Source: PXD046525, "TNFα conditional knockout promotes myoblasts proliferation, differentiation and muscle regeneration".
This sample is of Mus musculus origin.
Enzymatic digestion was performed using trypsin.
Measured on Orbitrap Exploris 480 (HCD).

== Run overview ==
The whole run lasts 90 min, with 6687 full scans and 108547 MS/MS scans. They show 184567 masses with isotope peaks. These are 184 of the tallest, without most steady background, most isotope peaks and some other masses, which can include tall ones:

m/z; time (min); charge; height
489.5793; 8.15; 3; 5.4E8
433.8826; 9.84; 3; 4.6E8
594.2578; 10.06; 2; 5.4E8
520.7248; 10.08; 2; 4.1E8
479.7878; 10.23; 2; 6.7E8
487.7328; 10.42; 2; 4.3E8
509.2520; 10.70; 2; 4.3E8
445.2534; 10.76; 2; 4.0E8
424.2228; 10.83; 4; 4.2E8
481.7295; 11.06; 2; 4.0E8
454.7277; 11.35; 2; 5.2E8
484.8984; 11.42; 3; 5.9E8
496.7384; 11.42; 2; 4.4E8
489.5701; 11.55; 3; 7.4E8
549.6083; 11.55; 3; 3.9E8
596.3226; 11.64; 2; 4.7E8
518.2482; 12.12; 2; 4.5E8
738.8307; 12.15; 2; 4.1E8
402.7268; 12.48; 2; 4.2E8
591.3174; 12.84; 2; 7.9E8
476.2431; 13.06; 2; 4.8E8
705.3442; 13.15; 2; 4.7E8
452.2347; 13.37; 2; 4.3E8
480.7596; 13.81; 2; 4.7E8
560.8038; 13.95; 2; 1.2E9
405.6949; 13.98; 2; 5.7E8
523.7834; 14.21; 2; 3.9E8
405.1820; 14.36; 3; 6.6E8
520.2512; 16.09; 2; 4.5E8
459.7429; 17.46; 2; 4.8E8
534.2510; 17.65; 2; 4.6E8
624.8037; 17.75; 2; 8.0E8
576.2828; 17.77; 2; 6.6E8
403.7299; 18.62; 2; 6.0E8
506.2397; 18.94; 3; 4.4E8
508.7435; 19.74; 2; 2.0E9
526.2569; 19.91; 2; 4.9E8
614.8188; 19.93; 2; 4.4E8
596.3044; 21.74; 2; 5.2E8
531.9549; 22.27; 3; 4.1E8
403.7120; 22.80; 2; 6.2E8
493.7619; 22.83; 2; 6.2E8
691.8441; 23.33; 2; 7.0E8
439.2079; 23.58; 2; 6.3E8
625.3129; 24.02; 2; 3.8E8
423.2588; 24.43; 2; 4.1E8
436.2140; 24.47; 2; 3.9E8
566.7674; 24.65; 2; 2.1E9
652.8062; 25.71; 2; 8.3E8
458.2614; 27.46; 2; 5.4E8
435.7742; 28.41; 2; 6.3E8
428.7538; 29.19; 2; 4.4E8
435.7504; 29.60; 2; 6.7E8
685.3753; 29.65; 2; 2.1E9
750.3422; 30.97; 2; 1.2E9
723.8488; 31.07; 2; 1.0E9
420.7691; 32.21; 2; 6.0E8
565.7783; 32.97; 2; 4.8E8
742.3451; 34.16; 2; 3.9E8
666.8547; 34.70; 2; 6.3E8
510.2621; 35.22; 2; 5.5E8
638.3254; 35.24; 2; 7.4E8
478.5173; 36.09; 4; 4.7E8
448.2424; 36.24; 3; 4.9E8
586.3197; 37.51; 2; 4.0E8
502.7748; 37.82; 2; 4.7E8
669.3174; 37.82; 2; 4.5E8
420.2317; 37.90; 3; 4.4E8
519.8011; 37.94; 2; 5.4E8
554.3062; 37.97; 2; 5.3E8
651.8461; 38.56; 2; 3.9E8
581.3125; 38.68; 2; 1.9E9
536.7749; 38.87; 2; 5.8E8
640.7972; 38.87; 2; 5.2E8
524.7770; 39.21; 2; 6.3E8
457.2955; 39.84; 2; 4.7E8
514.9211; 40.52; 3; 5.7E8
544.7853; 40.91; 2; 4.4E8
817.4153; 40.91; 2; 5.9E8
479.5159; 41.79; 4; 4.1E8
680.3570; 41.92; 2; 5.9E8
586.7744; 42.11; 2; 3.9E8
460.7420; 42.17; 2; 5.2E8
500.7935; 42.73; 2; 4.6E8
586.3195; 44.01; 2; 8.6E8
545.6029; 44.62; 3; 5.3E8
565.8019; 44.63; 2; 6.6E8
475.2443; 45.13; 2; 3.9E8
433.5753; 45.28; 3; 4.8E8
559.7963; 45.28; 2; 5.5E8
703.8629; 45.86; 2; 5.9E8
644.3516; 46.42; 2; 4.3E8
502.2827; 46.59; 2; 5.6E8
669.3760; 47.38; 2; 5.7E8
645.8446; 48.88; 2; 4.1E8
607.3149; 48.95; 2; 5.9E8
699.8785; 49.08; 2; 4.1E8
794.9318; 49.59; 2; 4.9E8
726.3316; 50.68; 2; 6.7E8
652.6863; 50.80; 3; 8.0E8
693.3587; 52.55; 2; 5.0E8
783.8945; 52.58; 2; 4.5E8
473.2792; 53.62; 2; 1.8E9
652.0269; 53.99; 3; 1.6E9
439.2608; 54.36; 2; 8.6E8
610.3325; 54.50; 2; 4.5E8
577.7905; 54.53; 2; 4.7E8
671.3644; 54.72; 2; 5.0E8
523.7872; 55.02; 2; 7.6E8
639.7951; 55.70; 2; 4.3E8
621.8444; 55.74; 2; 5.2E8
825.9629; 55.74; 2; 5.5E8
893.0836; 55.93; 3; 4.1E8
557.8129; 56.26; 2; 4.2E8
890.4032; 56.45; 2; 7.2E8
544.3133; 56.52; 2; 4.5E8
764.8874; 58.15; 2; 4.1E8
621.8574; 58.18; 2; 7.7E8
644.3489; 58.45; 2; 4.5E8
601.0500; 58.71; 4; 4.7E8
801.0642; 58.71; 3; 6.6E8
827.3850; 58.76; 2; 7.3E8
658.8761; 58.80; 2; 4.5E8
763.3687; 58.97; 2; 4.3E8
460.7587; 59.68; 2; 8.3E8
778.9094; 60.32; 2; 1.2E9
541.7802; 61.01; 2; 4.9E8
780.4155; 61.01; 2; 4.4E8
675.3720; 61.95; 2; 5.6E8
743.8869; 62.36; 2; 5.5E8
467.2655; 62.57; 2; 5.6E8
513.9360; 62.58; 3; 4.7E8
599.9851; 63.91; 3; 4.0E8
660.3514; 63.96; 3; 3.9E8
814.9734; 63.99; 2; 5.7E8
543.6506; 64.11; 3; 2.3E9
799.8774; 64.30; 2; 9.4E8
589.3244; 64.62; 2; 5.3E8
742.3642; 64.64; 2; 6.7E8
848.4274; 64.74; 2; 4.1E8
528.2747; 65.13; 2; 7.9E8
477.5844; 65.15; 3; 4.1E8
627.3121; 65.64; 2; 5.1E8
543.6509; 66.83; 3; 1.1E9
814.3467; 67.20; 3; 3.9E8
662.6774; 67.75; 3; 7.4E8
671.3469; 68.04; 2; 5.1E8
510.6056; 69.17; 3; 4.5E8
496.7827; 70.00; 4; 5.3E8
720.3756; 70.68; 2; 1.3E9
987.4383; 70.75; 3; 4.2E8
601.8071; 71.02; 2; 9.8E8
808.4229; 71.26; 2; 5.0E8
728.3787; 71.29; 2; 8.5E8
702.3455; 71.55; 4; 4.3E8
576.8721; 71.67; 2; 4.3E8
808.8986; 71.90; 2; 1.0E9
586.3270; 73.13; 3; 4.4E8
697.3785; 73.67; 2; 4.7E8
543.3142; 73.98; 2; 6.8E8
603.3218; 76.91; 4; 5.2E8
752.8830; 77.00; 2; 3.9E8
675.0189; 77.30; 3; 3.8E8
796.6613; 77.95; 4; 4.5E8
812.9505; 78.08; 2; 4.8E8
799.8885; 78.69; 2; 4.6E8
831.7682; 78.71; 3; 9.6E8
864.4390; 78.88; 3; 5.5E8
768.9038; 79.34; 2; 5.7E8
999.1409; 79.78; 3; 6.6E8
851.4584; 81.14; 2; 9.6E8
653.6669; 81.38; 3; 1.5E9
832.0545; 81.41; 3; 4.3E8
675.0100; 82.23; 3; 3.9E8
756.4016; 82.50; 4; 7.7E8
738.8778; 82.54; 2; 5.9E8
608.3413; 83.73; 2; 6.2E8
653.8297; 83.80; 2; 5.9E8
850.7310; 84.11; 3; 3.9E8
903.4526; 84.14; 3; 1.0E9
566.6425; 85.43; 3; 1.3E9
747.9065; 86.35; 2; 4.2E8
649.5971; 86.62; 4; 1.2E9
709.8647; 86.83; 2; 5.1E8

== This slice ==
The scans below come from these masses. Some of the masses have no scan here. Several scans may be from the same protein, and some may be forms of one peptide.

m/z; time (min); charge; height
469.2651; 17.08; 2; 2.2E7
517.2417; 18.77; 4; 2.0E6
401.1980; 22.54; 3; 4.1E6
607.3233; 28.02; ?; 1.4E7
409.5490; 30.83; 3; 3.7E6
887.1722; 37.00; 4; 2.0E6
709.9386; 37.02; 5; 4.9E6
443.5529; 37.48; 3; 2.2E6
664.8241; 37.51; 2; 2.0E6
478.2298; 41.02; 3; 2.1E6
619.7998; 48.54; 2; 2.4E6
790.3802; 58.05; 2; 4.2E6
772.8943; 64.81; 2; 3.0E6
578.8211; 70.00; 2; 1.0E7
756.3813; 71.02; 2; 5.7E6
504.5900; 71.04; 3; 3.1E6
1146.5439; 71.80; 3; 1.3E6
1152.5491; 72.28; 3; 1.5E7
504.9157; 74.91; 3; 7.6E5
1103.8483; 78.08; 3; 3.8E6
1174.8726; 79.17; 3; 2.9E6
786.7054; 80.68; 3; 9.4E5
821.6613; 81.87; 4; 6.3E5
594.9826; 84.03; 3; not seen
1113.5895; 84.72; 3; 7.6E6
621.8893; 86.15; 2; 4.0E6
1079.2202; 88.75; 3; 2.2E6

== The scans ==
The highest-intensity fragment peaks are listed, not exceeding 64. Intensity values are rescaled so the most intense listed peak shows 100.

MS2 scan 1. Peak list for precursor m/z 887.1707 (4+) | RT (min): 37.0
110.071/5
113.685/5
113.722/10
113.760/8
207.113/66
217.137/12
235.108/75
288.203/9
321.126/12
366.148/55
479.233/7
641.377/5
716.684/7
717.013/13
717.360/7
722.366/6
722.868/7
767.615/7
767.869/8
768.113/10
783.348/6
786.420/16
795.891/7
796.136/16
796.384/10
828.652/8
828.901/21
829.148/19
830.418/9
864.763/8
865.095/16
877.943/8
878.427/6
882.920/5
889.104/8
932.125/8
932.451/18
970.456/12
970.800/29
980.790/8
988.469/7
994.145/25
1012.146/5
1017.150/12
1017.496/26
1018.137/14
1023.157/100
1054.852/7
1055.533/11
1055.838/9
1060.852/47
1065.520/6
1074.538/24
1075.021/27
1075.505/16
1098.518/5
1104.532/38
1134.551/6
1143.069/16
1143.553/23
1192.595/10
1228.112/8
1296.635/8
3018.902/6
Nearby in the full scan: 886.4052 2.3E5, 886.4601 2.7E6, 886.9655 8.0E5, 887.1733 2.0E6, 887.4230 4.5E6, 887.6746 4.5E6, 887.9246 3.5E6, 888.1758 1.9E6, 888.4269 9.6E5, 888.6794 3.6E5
Annotation: 641.377: y5, 722.366: y11 2+, 786.420: y12 2+, 1074.538: y17 2+, 716.684: y17 3+, 1143.069: y18 2+, 1192.595: y19 2+, 1228.112: y20 2+, 1296.635: y21 2+, 864.763: y21 3+, 932.125: y23 3+, 970.456: y24 3+, 994.145: y25 3+, 1023.157: y26 3+, 1060.852: y27 3+, 795.891: y27 4+, 1104.532: y28 3+, 828.652: y28 4+, 235.108: b2, 366.148: b3, 479.233: b4, 878.427: y14-H2O 2+, 1017.496: y16-NH3 2+, 1065.520: y17-H2O 2+, 1134.551: y18-NH3 2+, 207.113: a2, 882.920: prec-NH3 4+, 110.071: imm H, 717.013: y17 3+ M+1, 722.868: y11 2+ M+1, 796.136: y27 4+ M+1, 796.384: y27 4+ M+2, 828.901: y28 4+ M+1, 829.148: y28 4+ M+2, 865.095: y21 3+ M+1
Shortlist:
#1 SFMISADMAHAVHPNYSDKHEENHRPLFHK (prob. 0.90)

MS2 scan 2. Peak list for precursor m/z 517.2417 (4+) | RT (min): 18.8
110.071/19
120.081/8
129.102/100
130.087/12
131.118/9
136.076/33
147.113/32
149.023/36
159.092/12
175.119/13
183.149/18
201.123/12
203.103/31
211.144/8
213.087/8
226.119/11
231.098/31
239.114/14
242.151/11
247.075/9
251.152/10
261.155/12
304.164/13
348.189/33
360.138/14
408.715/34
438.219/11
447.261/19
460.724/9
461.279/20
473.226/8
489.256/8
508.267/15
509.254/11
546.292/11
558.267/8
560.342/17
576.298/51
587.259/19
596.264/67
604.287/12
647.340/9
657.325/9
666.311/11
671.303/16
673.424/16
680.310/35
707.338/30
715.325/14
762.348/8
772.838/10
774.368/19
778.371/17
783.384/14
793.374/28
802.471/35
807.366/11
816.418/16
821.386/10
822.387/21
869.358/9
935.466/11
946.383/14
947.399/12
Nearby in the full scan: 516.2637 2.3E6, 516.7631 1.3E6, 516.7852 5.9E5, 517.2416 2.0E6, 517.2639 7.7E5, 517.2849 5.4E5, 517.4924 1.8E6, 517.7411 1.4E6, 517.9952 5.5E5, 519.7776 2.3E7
Annotation: 147.113: y1, 261.155: y2, 348.189: y3, 576.298: y5, 707.338: y6, 778.371: y7, 438.219: y8 2+, 239.114: b2, 489.256: b4, 604.287: b5, 596.264: b11 2+, 680.310: b13 2+, 129.102: y1-H2O, 130.087: y1-NH3, 587.259: b11-H2O 2+, 671.303: b13-H2O 2+, 226.119: int. GPA, 110.071: imm H
Shortlist:
#1 HTHIDKPDCSGPAMDISNK (prob. 0.99)

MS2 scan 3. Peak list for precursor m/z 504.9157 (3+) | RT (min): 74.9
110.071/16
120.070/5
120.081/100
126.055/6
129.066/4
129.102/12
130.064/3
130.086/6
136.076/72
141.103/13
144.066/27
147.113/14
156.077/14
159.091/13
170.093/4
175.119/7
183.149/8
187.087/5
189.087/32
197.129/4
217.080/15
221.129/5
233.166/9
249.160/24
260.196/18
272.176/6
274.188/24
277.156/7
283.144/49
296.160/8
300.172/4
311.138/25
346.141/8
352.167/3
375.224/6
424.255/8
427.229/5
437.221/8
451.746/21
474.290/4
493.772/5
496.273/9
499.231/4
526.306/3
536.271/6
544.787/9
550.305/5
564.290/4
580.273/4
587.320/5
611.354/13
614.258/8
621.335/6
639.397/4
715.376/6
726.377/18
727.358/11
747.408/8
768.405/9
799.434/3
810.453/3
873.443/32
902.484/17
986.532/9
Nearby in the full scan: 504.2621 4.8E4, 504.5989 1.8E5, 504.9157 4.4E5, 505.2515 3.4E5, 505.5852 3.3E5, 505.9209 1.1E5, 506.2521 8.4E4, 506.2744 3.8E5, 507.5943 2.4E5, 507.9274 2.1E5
Annotation: 147.113: y1, 260.196: y2, 375.224: y3, 474.290: y4, 611.354: y5, 726.377: y6, 873.443: y7, 437.221: y7 2+, 986.532: y8, 493.772: y8 2+, 217.080: b2, 129.102: y1-H2O, 130.086: y1-NH3, 346.141: b3-H2O, 189.087: a2, 249.160: int. YI-CO, 277.156: int. YI, 283.144: int. FY-CO, 311.138: int. FY, 499.231: int. FN(deam)HV, 110.071: imm H, 120.081: imm F, 136.076: imm Y
Shortlist:
#1 DTFYIFN(deam)HVDIK (prob. 0.99)

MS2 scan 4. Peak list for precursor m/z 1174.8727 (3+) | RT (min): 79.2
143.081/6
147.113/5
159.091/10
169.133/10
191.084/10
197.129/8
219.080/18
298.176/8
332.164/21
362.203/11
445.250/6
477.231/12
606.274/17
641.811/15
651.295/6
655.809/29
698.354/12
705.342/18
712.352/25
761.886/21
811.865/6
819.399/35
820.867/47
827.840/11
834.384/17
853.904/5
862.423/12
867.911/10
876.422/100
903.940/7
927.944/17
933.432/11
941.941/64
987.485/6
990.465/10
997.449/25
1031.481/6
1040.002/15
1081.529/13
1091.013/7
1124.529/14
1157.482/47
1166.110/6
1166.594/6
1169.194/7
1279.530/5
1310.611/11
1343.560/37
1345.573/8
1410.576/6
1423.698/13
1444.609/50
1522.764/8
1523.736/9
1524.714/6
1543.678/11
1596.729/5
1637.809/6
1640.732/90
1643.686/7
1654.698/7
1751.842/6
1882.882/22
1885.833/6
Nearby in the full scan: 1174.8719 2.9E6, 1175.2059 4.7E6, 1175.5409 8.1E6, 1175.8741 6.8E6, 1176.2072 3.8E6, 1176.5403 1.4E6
Annotation: 147.113: y1, 362.203: y3, 477.231: y4, 606.274: y5, 705.342: y6, 834.384: y7, 997.449: y8, 1157.482: y9, 1343.560: y10, 1444.609: y11, 1543.678: y12, 1640.732: y13, 820.867: y13 2+, 219.080: b2, 332.164: b3, 445.250: b4, 1124.529: b9, 1310.611: b10, 655.809: b10 2+, 1423.698: b11, 712.352: b11 2+, 1522.764: b12, 761.886: b12 2+, 819.399: b13 2+, 1751.842: b14, 876.422: b14 2+, 1882.882: b15, 941.941: b15 2+, 990.465: b16 2+, 1040.002: b17 2+, 811.865: y13-H2O 2+, 867.911: b14-NH3 2+, 933.432: b15-NH3 2+, 1031.481: b17-NH3 2+, 1081.529: b18-H2O 2+, 191.084: a2, 1169.194: prec-NH3 3+, 169.133: int. PV-CO, 197.129: int. PV, 298.176: int. PVT, 159.091: imm W
Shortlist:
#1 SMLLNYQHHWIVDNMPVTWC(cam)YEVEDSQK (prob. 0.99)

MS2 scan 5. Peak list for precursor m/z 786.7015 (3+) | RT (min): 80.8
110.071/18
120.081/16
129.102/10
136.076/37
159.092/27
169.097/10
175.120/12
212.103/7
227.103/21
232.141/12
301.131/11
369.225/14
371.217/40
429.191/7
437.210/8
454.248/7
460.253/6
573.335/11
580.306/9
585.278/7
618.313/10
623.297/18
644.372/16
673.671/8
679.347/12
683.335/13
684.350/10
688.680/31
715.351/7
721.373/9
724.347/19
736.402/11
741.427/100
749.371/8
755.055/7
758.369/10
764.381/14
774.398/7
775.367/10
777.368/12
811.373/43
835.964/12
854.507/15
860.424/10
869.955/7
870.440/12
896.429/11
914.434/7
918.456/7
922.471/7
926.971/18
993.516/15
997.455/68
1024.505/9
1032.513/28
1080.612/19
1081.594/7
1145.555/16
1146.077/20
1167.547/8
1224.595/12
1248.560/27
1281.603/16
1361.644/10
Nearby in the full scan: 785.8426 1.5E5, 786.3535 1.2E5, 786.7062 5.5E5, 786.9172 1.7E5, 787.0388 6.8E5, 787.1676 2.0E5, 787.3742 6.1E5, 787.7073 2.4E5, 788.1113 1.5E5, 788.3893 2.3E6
Annotation: 175.120: y1, 437.210: y3, 623.297: y4, 724.347: y5, 811.373: y6, 997.455: y7, 1167.547: y9, 1224.595: y10, 1281.603: y11, 301.131: b2, 429.191: b3, 585.278: b5, 684.350: b6, 914.434: b8, 1248.560: b12, 1361.644: b13, 896.429: b8-H2O, 110.071: imm H, 120.081: imm F, 136.076: imm Y, 159.092: imm W
Shortlist:
#1 YHQVGVETYGGGIWSTWFDR (prob. 0.99)

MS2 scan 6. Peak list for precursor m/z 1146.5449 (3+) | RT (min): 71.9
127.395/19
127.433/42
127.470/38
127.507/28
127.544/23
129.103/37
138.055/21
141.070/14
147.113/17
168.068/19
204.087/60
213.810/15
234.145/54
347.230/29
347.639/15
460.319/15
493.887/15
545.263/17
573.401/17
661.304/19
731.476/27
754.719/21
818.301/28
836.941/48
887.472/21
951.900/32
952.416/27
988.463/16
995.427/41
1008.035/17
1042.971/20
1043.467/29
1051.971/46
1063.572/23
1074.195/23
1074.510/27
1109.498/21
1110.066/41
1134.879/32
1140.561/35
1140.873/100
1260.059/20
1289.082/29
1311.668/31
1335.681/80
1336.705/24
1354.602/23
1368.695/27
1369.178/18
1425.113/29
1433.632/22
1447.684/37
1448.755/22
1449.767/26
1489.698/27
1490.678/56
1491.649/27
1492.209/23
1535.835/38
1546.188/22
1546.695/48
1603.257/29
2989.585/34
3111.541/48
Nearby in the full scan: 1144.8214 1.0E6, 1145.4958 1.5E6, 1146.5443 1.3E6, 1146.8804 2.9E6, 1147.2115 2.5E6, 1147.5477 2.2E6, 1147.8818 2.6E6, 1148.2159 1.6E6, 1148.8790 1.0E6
Annotation: 147.113: y1, 234.145: y2, 347.230: y3, 460.319: y4, 573.401: y5, 731.476: y7, 1063.572: y11, 1335.681: y15, 1448.755: y16, 1535.835: y17, 836.941: y18 2+, 887.472: y19 2+, 1008.035: y21 2+, 1110.066: y23 2+, 818.301: b7, 951.900: b16 2+, 995.427: b17 2+, 1051.971: b18 2+, 1260.059: b24 2+, 1546.188: b30 2+, 129.103: y1-H2O, 1042.971: b18-H2O 2+, 1043.467: b18-NH3 2+, 1140.561: prec-H2O 3+, 1140.873: prec-NH3 3+, 1449.767: y16 M+1, 1546.695: b30 2+ M+1
Shortlist:
#1 KESES(-h2o)C(cam)DC(cam)LQGFQLTHSLGGGTGSGMGTLLISK (prob. 0.20)
#2 KES(-h2o)ESC(cam)DC(cam)LQGFQLTHSLGGGTGSGMGTLLISK (prob. 0.20)
#3 KESESC(cam)D(-h2o)C(cam)LQGFQLTHSLGGGTGSGMGTLLISK (prob. 0.20)
#4 KE(-h2o)SESC(cam)DC(cam)LQGFQLTHSLGGGTGSGMGTLLISK (prob. 0.10)
The fragments leave the site open.

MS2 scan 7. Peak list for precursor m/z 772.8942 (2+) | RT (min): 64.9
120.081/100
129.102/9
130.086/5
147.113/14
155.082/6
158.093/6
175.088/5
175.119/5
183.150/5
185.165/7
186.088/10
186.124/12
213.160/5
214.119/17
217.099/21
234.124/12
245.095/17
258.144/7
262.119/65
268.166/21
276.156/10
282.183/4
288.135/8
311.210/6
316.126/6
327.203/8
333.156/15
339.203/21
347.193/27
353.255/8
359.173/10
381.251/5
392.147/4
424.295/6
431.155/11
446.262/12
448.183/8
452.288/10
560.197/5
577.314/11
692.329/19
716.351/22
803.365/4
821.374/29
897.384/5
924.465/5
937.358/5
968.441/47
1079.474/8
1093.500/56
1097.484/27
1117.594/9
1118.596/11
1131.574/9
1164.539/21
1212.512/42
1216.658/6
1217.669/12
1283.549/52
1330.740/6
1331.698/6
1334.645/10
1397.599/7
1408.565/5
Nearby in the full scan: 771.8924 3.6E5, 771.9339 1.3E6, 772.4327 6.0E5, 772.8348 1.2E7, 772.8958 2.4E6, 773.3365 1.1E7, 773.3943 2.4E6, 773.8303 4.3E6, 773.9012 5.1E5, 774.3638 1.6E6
Annotation: 147.113: y1, 276.156: y2, 897.384: y7, 1093.500: y9, 1164.539: y10, 1334.645: y12, 716.351: y13 2+, 268.166: b3, 381.251: b4, 452.288: b5, 129.102: y1-H2O, 130.086: y1-NH3, 258.144: y2-H2O, 183.150: a2, 353.255: a4, 424.295: a5, 282.183: int. LAP, 339.203: int. PGLA, 120.081: imm F
Shortlist:
#1 LPGLAPVNFC(cam)AEEK (prob. 0.98)

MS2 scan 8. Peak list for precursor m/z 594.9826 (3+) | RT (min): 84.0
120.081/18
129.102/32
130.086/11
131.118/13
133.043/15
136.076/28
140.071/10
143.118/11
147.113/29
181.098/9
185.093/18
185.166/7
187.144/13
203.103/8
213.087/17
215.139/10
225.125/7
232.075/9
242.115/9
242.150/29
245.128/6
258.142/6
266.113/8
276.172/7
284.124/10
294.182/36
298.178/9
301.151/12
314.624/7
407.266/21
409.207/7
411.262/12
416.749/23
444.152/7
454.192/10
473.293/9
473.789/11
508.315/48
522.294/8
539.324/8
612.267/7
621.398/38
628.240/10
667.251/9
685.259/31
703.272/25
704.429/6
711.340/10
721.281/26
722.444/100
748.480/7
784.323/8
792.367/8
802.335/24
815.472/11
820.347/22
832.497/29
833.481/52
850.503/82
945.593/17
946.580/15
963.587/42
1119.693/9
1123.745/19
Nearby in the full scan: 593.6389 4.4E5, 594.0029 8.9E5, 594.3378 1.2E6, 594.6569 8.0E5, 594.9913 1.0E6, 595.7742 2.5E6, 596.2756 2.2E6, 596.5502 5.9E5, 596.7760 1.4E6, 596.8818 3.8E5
Annotation: 147.113: y1, 294.182: y2, 407.266: y3, 508.315: y4, 621.398: y5, 722.444: y6, 850.503: y7, 963.587: y8, 721.281: b7, 820.347: b8, 129.102: y1-H2O, 130.086: y1-NH3, 276.172: y2-H2O, 704.429: y6-H2O, 832.497: y7-H2O, 833.481: y7-NH3, 416.749: y7-H2O 2+, 473.293: y8-H2O 2+, 473.789: y8-NH3 2+, 213.087: b2-H2O, 284.124: b3-H2O, 444.152: b4-H2O, 703.272: b7-H2O, 802.335: b8-H2O, 203.103: a2, 187.144: int. TL-CO, 215.139: int. TL, 232.075: int. AC(cam), 242.150: int. LQ, 120.081: imm F, 133.043: imm C(cam)
Shortlist:
#1 ETAC(cam)TTGVLQTLTLFK (prob. 0.99)

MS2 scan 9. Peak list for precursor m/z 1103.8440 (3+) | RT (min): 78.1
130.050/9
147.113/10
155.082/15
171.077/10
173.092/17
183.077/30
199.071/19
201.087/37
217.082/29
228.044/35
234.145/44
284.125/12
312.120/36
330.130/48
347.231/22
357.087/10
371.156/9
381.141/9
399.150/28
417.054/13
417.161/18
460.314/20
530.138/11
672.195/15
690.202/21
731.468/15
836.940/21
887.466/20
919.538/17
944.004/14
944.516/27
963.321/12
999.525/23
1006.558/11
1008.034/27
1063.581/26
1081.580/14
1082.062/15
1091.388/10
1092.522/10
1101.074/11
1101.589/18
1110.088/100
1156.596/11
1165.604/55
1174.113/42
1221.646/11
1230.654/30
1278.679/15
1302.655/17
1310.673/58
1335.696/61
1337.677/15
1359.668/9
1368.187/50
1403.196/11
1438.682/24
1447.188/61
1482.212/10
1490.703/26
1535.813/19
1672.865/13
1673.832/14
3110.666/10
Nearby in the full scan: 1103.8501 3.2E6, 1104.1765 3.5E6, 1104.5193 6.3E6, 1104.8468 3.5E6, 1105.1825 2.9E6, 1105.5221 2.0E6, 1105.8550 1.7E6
Annotation: 147.113: y1, 234.145: y2, 347.231: y3, 460.314: y4, 731.468: y7, 919.538: y9, 1006.558: y10, 1063.581: y11, 1221.646: y13, 1278.679: y14, 1335.696: y15, 1535.813: y17, 1672.865: y18, 836.940: y18 2+, 887.466: y19 2+, 944.004: y20 2+, 1008.034: y21 2+, 1081.580: y22 2+, 1110.088: y23 2+, 1174.113: y24 2+, 1230.654: y25 2+, 1310.673: y26 2+, 1368.187: y27 2+, 217.082: b2, 690.202: b6, 963.321: b8, 1091.388: b9, 999.525: y21-NH3 2+, 1101.074: y23-H2O 2+, 1165.604: y24-NH3 2+, 1359.668: y27-NH3 2+, 199.071: b2-H2O, 672.195: b6-H2O
Shortlist:
#1 ESES(-h2o)C(cam)DC(cam)LQGFQLTHSLGGGTGSGMGTLLISK (prob. 0.50)
#2 ESE(-h2o)SC(cam)DC(cam)LQGFQLTHSLGGGTGSGMGTLLISK (prob. 0.30)
The fragments leave the site open.

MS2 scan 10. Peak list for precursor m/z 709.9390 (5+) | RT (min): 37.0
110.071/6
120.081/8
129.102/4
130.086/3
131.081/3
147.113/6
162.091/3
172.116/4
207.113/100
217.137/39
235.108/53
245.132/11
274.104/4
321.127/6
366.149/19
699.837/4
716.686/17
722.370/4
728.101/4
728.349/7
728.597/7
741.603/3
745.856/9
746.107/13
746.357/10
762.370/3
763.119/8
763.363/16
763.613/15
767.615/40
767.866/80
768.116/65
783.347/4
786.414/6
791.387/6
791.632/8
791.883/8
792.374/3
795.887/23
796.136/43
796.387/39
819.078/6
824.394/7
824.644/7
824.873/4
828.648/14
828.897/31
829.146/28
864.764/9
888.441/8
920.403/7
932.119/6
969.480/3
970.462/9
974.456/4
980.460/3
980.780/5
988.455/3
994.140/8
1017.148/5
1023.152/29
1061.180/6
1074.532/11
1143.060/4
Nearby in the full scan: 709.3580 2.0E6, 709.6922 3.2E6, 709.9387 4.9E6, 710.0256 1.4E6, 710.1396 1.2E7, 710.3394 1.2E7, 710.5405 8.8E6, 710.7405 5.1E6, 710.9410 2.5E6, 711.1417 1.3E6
Same neutral mass as scan 1, at another charge and at about the same time. The peaks in common include scan 1's y17 2+, y17 3+, y18 2+, y21 3+, y23 3+, y24 3+, y25 3+ and y26 3+.
Annotation: 147.113: y1, 722.370: y11 2+, 786.414: y12 2+, 1074.532: y17 2+, 716.686: y17 3+, 1143.060: y18 2+, 762.370: y18 3+, 819.078: y20 3+, 864.764: y21 3+, 888.441: y22 3+, 932.119: y23 3+, 970.462: y24 3+, 994.140: y25 3+, 1023.152: y26 3+, 235.108: b2, 366.149: b3, 129.102: y1-H2O, 130.086: y1-NH3, 207.113: a2, 274.104: int. SAD, 110.071: imm H, 120.081: imm F
Shortlist:
#1 SFMISADMAHAVHPNYSDKHEENHRPLFHK (prob. 0.90)

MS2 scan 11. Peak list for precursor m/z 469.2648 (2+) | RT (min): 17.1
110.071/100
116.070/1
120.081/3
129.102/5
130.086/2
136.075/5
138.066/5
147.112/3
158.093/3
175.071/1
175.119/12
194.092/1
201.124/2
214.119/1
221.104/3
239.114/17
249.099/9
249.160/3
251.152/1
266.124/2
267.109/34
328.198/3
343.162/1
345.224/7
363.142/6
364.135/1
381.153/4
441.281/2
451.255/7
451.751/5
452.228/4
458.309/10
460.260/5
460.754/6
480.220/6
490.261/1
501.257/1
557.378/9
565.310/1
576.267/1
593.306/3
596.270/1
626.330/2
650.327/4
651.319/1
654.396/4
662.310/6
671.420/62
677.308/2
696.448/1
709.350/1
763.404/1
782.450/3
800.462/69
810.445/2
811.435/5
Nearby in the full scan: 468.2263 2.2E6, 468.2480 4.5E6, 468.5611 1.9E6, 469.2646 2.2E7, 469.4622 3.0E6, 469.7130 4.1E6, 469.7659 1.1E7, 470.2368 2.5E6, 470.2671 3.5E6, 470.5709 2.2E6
Annotation: 175.119: y1, 345.224: y3, 458.309: y4, 557.378: y5, 671.420: y6, 800.462: y7, 267.109: b2, 381.153: b3, 480.220: b4, 593.306: b5, 650.327: b6, 763.404: b7, 158.093: y1-NH3, 328.198: y3-NH3, 441.281: y4-NH3, 654.396: y6-NH3, 782.450: y7-H2O, 249.099: b2-H2O, 363.142: b3-H2O, 239.114: a2, 452.228: a4, 565.310: a5, 460.260: prec-H2O 2+, 460.754: prec-NH3 2+, 214.119: int. NV, 343.162: int. ENV, 110.071: imm H
Shortlist:
#1 HENVIGIR (prob. 0.99)

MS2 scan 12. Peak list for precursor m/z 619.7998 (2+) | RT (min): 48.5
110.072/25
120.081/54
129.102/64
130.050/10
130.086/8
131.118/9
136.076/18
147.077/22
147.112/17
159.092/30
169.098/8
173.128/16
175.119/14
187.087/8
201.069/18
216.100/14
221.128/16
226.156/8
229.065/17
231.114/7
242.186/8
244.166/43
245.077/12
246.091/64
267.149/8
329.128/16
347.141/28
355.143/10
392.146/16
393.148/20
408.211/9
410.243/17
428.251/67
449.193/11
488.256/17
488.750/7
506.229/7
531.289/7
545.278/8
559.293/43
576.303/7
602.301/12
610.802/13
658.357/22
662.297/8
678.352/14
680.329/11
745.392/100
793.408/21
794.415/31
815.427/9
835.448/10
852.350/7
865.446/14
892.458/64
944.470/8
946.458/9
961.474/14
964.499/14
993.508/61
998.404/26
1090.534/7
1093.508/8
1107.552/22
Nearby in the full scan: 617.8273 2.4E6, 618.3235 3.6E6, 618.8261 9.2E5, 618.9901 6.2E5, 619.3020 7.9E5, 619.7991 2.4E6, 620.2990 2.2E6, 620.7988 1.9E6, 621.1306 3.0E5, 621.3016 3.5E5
Annotation: 147.112: y1, 244.166: y2, 428.251: y4, 559.293: y5, 658.357: y6, 745.392: y7, 892.458: y8, 993.508: y9, 1107.552: y10, 246.091: b2, 347.141: b3, 129.102: y1-H2O, 130.086: y1-NH3, 226.156: y2-H2O, 410.243: y4-H2O, 488.256: y9-H2O 2+, 488.750: y9-NH3 2+, 1090.534: y10-NH3, 545.278: y10-H2O 2+, 229.065: b2-NH3, 329.128: b3-H2O, 662.297: b6-H2O, 216.100: int. NT, 120.081: imm F
Shortlist:
#1 MNTFSVMPSPK (prob. 0.99)

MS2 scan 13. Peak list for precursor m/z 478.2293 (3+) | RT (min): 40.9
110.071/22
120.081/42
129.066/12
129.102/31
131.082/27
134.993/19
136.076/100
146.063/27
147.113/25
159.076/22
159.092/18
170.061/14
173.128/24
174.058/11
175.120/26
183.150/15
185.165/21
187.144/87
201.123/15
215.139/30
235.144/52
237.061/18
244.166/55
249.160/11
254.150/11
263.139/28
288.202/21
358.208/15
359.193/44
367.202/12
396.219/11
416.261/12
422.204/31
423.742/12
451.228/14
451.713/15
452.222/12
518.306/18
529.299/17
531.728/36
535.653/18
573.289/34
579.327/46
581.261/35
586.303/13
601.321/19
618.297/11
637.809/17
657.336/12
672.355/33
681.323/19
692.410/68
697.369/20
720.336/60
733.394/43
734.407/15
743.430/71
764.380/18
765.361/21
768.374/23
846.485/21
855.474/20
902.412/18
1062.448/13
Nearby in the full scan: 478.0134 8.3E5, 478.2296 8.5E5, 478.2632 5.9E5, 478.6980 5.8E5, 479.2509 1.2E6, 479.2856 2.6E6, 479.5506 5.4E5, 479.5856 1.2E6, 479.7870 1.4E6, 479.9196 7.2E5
Annotation: 147.113: y1, 358.208: y4, 618.297: y6, 765.361: y7, 902.412: y8, 451.713: y8 2+, 1062.448: y9, 531.728: y9 2+, 581.261: y10 2+, 637.809: y11 2+, 681.323: y12 2+, 159.076: b2, 129.102: y1-H2O, 254.150: b3-H2O, 131.082: a2, 244.166: a3, 110.071: imm H, 120.081: imm F
Shortlist:
#1 ASLVC(cam)HFMEGPGK (prob. 0.98)

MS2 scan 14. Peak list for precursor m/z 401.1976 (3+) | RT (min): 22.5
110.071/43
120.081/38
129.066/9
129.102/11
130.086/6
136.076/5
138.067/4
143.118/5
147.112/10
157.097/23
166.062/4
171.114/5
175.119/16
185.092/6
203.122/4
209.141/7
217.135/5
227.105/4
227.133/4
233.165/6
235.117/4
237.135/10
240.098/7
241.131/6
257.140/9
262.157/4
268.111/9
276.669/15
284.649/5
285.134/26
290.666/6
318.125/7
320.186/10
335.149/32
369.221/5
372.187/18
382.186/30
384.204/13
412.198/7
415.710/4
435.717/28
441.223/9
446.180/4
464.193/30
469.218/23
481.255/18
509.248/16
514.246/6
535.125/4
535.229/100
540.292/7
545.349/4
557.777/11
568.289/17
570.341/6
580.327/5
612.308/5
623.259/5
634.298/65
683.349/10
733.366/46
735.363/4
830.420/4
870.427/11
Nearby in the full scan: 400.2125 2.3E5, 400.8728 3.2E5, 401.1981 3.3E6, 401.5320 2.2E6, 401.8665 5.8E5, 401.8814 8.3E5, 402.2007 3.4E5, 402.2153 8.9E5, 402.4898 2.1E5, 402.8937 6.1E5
Annotation: 175.119: y1, 335.149: y2, 464.193: y3, 535.229: y4, 634.298: y5, 733.366: y6, 870.427: y7, 435.717: y7 2+, 509.248: y8 2+, 557.777: y9 2+, 372.187: y9 3+, 185.092: b2, 469.218: b4, 235.117: b4 2+, 568.289: b5, 284.649: b5 2+, 318.125: y2-NH3, 446.180: y3-H2O, 157.097: a2, 441.223: a4, 540.292: a5, 143.118: int. VA-CO, 171.114: int. VA, 209.141: int. HV-CO, 237.135: int. HV, 257.140: int. FH-CO, 285.134: int. FH, 382.186: int. PFH, 384.204: int. FHV, 481.255: int. PFHV, 580.327: int. PFHVV, 110.071: imm H, 120.081: imm F
Shortlist:
#1 SPFHVVAEC(cam)R (prob. 0.99)

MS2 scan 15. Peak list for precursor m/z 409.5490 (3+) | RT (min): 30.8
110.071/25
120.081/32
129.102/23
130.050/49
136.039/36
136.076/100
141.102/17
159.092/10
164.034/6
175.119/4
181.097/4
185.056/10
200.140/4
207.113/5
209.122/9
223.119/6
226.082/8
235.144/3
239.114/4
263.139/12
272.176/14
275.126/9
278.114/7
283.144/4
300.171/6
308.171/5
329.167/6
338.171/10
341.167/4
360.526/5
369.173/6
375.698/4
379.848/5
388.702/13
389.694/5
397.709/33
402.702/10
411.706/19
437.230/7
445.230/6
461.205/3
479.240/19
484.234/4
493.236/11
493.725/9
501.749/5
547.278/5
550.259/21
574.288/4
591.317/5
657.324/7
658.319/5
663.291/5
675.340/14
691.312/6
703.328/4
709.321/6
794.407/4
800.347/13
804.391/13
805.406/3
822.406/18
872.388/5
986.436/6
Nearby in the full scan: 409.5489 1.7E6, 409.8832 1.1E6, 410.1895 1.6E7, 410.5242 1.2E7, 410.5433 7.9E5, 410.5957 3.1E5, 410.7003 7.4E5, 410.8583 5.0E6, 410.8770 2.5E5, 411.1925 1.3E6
Annotation: -
Shortlist: not identified

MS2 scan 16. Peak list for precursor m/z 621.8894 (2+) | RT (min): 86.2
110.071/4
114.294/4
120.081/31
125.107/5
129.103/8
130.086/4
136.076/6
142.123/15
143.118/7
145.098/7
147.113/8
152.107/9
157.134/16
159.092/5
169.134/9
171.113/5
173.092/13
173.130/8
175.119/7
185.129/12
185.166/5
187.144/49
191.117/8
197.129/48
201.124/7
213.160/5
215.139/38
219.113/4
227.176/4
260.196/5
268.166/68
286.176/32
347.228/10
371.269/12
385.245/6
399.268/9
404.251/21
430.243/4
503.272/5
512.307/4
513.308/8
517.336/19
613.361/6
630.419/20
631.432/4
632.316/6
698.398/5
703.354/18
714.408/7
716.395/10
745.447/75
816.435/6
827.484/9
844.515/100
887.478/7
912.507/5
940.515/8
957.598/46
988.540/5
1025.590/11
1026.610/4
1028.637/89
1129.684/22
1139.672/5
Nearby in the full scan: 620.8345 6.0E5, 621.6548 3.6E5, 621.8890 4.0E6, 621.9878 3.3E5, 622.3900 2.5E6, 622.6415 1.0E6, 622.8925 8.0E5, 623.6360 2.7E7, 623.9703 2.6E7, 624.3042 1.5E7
Annotation: 147.113: y1, 260.196: y2, 347.228: y3, 404.251: y4, 517.336: y5, 630.419: y6, 745.447: y7, 844.515: y8, 957.598: y9, 1028.637: y10, 1129.684: y11, 215.139: b2, 286.176: b3, 613.361: b6, 129.103: y1-H2O, 130.086: y1-NH3, 827.484: y8-NH3, 197.129: b2-H2O, 268.166: b3-H2O, 187.144: a2, 143.118: int. IG-CO, 145.098: int. TA-CO, 157.134: int. AL-CO, 171.113: int. IG, 173.092: int. TA, 173.130: int. SL-CO, 185.129: int. AL, 185.166: int. LV-CO, 201.124: int. SL, 213.160: int. LV, 227.176: int. II, 385.245: int. TALV
Shortlist:
#1 LTALVDIIGSLK (prob. 0.99)

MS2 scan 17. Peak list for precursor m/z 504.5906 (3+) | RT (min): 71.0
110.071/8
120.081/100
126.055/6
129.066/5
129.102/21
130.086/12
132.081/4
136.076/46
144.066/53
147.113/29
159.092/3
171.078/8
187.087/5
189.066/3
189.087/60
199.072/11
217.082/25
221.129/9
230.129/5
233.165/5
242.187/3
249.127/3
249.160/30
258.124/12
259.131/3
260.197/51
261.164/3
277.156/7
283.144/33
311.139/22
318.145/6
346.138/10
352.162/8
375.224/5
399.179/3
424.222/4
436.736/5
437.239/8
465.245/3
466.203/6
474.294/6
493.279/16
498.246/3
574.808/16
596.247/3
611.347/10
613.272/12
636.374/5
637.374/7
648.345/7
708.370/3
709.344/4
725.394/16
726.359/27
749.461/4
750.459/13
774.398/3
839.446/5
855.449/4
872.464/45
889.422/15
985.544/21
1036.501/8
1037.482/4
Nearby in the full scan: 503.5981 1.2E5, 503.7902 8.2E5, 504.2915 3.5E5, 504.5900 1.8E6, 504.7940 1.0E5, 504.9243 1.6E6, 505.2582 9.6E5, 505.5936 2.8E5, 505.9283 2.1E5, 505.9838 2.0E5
Against scan 3, the neutral mass is about 0.98 Da lighter. Shared peaks include that scan's b2, y1, y2, y3, y4 and y5. Shifted by that mass, divided by the ion's charge: scan 3's y6 to 725.394, y7 to 872.464, y7 2+ to 436.736, y8 to 985.544, y8 2+ to 493.279.
Annotation: 147.113: y1, 260.197: y2, 375.224: y3, 474.294: y4, 611.347: y5, 725.394: y6, 872.464: y7, 436.736: y7 2+, 985.544: y8, 493.279: y8 2+, 574.808: y9 2+, 648.345: y10 2+, 217.082: b2, 129.102: y1-H2O, 130.086: y1-NH3, 242.187: y2-H2O, 708.370: y6-NH3, 199.072: b2-H2O, 346.138: b3-H2O, 189.087: a2, 249.160: int. YI-CO, 277.156: int. YI, 283.144: int. FY-CO, 311.139: int. FY, 352.162: int. HVD, 399.179: int. FNH, 424.222: int. FYI, 465.245: int. HVDI, 466.203: int. NHVD, 498.246: int. FNHV, 110.071: imm H, 120.081: imm F, 136.076: imm Y
Shortlist:
#1 DTFYIFNHVDIK (prob. 0.99)

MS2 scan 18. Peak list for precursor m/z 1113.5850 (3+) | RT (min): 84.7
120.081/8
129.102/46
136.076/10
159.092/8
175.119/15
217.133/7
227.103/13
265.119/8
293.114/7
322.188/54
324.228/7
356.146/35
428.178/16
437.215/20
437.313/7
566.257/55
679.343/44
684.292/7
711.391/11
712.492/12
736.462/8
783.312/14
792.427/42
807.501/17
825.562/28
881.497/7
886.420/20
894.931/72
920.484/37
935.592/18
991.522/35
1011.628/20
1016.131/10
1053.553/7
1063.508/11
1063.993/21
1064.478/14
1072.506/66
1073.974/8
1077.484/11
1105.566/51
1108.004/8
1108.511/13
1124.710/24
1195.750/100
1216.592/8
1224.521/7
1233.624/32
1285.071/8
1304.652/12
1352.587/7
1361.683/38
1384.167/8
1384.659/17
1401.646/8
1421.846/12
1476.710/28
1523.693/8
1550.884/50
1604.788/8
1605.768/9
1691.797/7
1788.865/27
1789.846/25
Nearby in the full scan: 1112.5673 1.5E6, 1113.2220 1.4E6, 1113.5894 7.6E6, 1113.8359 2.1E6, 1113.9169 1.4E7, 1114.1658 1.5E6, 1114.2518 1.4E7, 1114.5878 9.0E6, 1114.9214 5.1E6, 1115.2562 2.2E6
Annotation: 175.119: y1, 322.188: y2, 437.215: y3, 566.257: y4, 679.343: y5, 792.427: y6, 920.484: y7, 991.522: y8, 1105.566: y9, 1233.624: y10, 1304.652: y11, 1361.683: y12, 1476.710: y13, 1691.797: y15, 1788.865: y16, 894.931: y16 2+, 1072.506: y19 2+, 825.562: b7, 1011.628: b9, 1124.710: b10, 1195.750: b11, 1421.846: b13, 1550.884: b14, 1053.553: b20 2+, 1216.592: y10-NH3, 886.420: y16-NH3 2+, 1063.993: y19-NH3 2+, 227.103: int. PE, 324.228: int. PLL, 356.146: int. PEE, 428.178: int. PSQD, 437.313: int. PLLI, 120.081: imm F
Shortlist:
#1 FLKPLLIGELAPEEPSQDGAQNAQLIEDFR (prob. 0.99)

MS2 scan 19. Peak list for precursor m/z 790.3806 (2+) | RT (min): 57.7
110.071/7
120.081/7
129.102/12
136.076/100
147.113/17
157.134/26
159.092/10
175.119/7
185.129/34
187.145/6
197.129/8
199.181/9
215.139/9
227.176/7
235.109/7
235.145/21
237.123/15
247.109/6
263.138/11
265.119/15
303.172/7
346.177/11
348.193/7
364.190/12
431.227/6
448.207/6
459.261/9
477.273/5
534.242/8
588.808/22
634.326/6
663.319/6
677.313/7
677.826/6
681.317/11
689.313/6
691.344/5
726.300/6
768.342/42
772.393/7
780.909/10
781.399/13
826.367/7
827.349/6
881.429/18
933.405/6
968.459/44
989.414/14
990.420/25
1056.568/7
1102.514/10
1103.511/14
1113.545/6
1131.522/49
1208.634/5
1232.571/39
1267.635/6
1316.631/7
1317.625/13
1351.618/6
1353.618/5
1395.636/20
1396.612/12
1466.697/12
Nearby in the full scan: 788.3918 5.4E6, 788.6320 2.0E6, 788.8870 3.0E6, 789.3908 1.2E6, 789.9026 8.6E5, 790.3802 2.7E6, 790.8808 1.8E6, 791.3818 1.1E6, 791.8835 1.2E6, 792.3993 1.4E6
Annotation: 147.113: y1, 534.242: y4, 681.317: y5, 768.342: y6, 881.429: y7, 968.459: y8, 1131.522: y9, 1232.571: y10, 1395.636: y11, 185.129: b2, 348.193: b3, 129.102: y1-H2O, 689.313: y11-H2O 2+, 431.227: b4-H2O, 157.134: a2, 235.109: int. AY, 237.123: int. YT-CO, 247.109: int. YT-H2O, 265.119: int. YT, 346.177: int. YSI-H2O, 364.190: int. YSI, 120.081: imm F, 136.076: imm Y
Shortlist:
#1 IAYTYSISFEEEK (prob. 0.99)

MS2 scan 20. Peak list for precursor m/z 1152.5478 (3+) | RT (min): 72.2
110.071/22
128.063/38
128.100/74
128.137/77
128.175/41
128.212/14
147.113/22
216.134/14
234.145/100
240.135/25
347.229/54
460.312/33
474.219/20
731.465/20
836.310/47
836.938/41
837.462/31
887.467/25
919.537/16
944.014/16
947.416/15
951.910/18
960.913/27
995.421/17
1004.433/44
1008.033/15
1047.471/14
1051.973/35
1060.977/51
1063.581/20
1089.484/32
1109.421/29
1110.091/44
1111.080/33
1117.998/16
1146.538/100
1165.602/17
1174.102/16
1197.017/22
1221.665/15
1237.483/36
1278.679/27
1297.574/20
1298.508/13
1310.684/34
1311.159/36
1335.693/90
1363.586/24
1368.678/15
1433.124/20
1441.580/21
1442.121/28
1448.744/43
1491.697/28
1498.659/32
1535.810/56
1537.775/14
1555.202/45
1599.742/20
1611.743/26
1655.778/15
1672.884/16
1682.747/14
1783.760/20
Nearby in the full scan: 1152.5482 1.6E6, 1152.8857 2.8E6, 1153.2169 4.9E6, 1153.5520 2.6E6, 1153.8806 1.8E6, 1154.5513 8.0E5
Annotation: 147.113: y1, 234.145: y2, 347.229: y3, 460.312: y4, 731.465: y7, 919.537: y9, 1063.581: y11, 1221.665: y13, 1278.679: y14, 1335.693: y15, 1535.810: y17, 1672.884: y18, 836.938: y18 2+, 887.467: y19 2+, 944.014: y20 2+, 1008.033: y21 2+, 1110.091: y23 2+, 1174.102: y24 2+, 1310.684: y26 2+, 1491.697: y29 2+, 1599.742: y31 2+, 474.219: b4, 836.310: b7, 1109.421: b9, 1237.483: b10, 1441.580: b12, 1783.760: b15, 960.913: b16 2+, 1004.433: b17 2+, 1060.977: b18 2+, 1089.484: b19 2+, 1117.998: b20 2+, 1197.017: b22 2+, 1297.574: b25 2+, 1442.121: b28 2+, 1498.659: b29 2+, 1555.202: b30 2+, 1611.743: b31 2+, 216.134: y2-H2O, 1165.602: y24-NH3 2+, 1655.778: y32-NH3 2+, 240.135: b2-H2O, 951.910: b16-H2O 2+, 995.421: b17-H2O 2+, 1051.973: b18-H2O 2+, 1433.124: b28-H2O 2+, 1146.538: prec-H2O 3+, 110.071: imm H
Shortlist:
#1 KESESC(cam)DC(cam)LQGFQLTHSLGGGTGSGMGTLLISK (prob. 0.99)

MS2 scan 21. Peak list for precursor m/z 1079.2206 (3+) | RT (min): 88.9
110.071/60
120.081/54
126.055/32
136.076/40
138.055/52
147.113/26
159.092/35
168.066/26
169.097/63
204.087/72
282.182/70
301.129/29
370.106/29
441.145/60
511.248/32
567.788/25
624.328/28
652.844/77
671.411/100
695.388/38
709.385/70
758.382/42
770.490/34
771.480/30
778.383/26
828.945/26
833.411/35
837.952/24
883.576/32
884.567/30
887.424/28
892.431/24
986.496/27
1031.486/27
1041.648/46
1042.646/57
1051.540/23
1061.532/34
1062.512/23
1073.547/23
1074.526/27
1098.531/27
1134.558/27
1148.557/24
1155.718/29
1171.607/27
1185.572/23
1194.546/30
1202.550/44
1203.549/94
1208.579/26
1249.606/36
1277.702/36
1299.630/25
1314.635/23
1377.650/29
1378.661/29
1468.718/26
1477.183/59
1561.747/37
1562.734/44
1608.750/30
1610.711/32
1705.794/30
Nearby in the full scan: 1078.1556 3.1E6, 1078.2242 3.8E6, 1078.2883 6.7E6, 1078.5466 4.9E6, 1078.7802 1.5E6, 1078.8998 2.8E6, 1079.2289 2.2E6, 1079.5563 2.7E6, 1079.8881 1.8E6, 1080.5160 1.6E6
Annotation: 147.113: y1, 778.383: y6, 892.431: y7, 1249.606: y10, 1377.650: y11, 1561.747: y13, 1705.794: y15, 1051.540: y19 2+, 301.129: b2, 511.248: b8 2+, 1134.558: b9, 567.788: b9 2+, 624.328: b10 2+, 652.844: b11 2+, 709.385: b12 2+, 837.952: b15 2+, 986.496: y18-NH3 2+, 828.945: b15-H2O 2+, 1073.547: prec-NH3 3+, 110.071: imm H, 136.076: imm Y, 1378.661: y11 M+1
Shortlist:
#1 HYLDQLNHILGILGSPSQEDLNC(cam)IINMK (prob. 0.90)

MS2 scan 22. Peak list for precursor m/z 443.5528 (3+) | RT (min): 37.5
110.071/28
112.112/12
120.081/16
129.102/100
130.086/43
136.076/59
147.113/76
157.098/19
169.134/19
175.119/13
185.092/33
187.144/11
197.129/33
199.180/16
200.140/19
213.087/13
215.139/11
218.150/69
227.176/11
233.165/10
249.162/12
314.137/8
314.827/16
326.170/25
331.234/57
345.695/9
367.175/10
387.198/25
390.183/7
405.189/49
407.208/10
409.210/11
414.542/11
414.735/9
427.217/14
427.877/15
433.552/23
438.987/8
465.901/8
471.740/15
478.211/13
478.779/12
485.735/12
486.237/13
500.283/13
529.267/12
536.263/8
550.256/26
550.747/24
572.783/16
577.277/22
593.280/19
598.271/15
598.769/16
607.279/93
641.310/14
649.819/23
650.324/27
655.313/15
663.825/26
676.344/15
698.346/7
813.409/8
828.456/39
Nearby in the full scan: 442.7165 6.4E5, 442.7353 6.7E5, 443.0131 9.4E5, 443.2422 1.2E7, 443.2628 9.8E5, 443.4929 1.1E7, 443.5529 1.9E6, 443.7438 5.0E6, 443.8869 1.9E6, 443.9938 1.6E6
Against scan 14, the neutral mass is about 127.07 Da heavier. Recurring here: that scan's b2 and y1. Moved by the same mass, divided by the ion's charge: scan 14's y8 2+ to 572.783 (y10 2+ here), y9 3+ to 414.542 (y11 3+ here).
Annotation: 175.119: y1, 478.211: y4, 577.277: y5, 676.344: y6, 813.409: y7, 407.208: y7 2+, 529.267: y9 2+, 572.783: y10 2+, 414.542: y11 3+, 185.092: b2, 471.740: y8-H2O 2+, 157.098: a2, 110.071: imm H, 120.081: imm F
Shortlist:
#1 SPSPFHVVAECR (prob. 0.95)

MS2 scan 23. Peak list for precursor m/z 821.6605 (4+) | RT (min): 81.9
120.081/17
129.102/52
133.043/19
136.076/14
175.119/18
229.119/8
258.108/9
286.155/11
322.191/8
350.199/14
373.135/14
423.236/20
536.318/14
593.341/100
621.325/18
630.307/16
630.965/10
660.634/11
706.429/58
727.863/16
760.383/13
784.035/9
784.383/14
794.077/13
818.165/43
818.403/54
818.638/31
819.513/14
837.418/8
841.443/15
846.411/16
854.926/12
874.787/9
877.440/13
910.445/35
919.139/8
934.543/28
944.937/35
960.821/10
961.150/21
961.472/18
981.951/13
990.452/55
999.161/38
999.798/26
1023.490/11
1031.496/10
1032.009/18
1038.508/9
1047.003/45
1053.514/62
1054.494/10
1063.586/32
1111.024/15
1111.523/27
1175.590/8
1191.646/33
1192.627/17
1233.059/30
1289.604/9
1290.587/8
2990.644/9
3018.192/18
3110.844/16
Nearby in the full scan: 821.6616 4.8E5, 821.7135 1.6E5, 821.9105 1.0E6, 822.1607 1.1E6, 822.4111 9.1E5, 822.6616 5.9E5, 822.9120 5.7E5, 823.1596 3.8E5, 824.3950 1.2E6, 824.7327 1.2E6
Annotation: 175.119: y1, 322.191: y2, 423.236: y3, 536.318: y4, 593.341: y5, 706.429: y6, 819.513: y7, 934.543: y8, 1063.586: y9, 1191.646: y10, 841.443: b8, 760.383: b14 2+, 846.411: b16 2+, 910.445: b17 2+, 990.452: b18 2+, 660.634: b18 3+, 1047.003: b19 2+, 1111.024: b20 2+, 784.035: b21 3+, 1233.059: b22 2+, 1289.604: b23 2+, 981.951: b18-NH3 2+, 229.119: int. DL, 258.108: int. QE, 373.135: int. QED, 120.081: imm F, 133.043: imm C(cam), 1111.523: b20 2+ M+1
Shortlist:
#1 KTPSQEGLPLEHMAGDQC(cam)IQEDLLGLTFR (prob. 0.99)

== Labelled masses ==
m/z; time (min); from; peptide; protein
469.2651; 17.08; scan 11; HENVIGIR; Mapk3
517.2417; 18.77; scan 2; HTHIDKPDCSGPAMDISNK; Tm9sf2
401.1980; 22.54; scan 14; SPFHVVAEC(cam)R; Dnpep
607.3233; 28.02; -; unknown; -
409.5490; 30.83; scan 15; unknown; -
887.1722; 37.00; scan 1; SFMISADMAHAVHPNYSDKHEENHRPLFHK; Dnpep
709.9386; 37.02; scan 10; SFMISADMAHAVHPNYSDKHEENHRPLFHK; Dnpep
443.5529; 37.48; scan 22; SPSPFHVVAECR; Dnpep
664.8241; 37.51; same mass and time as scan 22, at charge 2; SPSPFHVVAECR; Dnpep
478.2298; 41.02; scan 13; ASLVC(cam)HFMEGPGK; Trmt2a
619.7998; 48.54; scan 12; MNTFSVMPSPK; Tubb2a (or a close relative)
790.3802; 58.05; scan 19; IAYTYSISFEEEK; Tm9sf2
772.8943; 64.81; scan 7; LPGLAPVNFC(cam)AEEK; Tm9sf2
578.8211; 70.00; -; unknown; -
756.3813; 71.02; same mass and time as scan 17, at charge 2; DTFYIFNHVDIK; Tm9sf2
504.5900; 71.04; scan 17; DTFYIFNHVDIK; Tm9sf2
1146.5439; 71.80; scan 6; KESES(-h2o)C(cam)DC(cam)LQGFQLTHSLGGGTGSGMGTLLISK (only a guess); Tubb2a (or a close relative), if the peptide is right
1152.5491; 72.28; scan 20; KESESC(cam)DC(cam)LQGFQLTHSLGGGTGSGMGTLLISK; Tubb2a (or a close relative)
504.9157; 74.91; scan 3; DTFYIFN(deam)HVDIK; Tm9sf2
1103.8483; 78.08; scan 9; ESES(-h2o)C(cam)DC(cam)LQGFQLTHSLGGGTGSGMGTLLISK (uncertain); Tubb2a (or a close relative), if the peptide is right
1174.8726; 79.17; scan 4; SMLLNYQHHWIVDNMPVTWC(cam)YEVEDSQK; Tm9sf2
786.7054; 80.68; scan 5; YHQVGVETYGGGIWSTWFDR; Dnpep
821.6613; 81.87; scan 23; KTPSQEGLPLEHMAGDQC(cam)IQEDLLGLTFR; Trmt2a
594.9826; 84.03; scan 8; ETAC(cam)TTGVLQTLTLFK; Dnpep
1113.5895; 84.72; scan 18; FLKPLLIGELAPEEPSQDGAQNAQLIEDFR; Fads3
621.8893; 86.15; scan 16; LTALVDIIGSLK; Fads3
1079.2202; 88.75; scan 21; HYLDQLNHILGILGSPSQEDLNC(cam)IINMK; Mapk3

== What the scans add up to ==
- Scans 1, 5, 8, 10, 14 and 22: 5 peptides of Aspartyl aminopeptidase (Dnpep, Q9Z2W0). These scans cover residues 26-37, 111-130, 338-367 and 442-457 of its 473 residues.
- Scans 2, 3, 4, 7, 17 and 19: 5 peptides of Transmembrane 9 superfamily member 2 (Tm9sf2, P58021). These scans cover residues 38-51, 144-171, 203-214, 241-259 and 266-278 of its 662 residues.
- Scans 11 and 21: 2 peptides of Mitogen-activated protein kinase 3 (Mapk3, Q63844). These scans cover residues 98-105 and 250-277 of its 380 residues.
- Scans 12 and 20: 2 peptides of Tubulin beta-2A chain (Tubb2a, Q7TMM9). These scans cover residues 122-154 and 164-174 of its 445 residues. Each could also come from a close relative. Scans 6 and 9 may belong here too.
- Scans 13 and 23: 2 peptides of tRNA (uracil-5-)-methyltransferase homolog A (Trmt2a, Q8BNV1). These scans cover residues 337-349 and 365-393 of its 613 residues.
- Scans 16 and 18: 2 peptides of Fatty acid desaturase 3 (Fads3, Q9JJE7). These scans cover residues 91-120 and 425-436 of its 449 residues.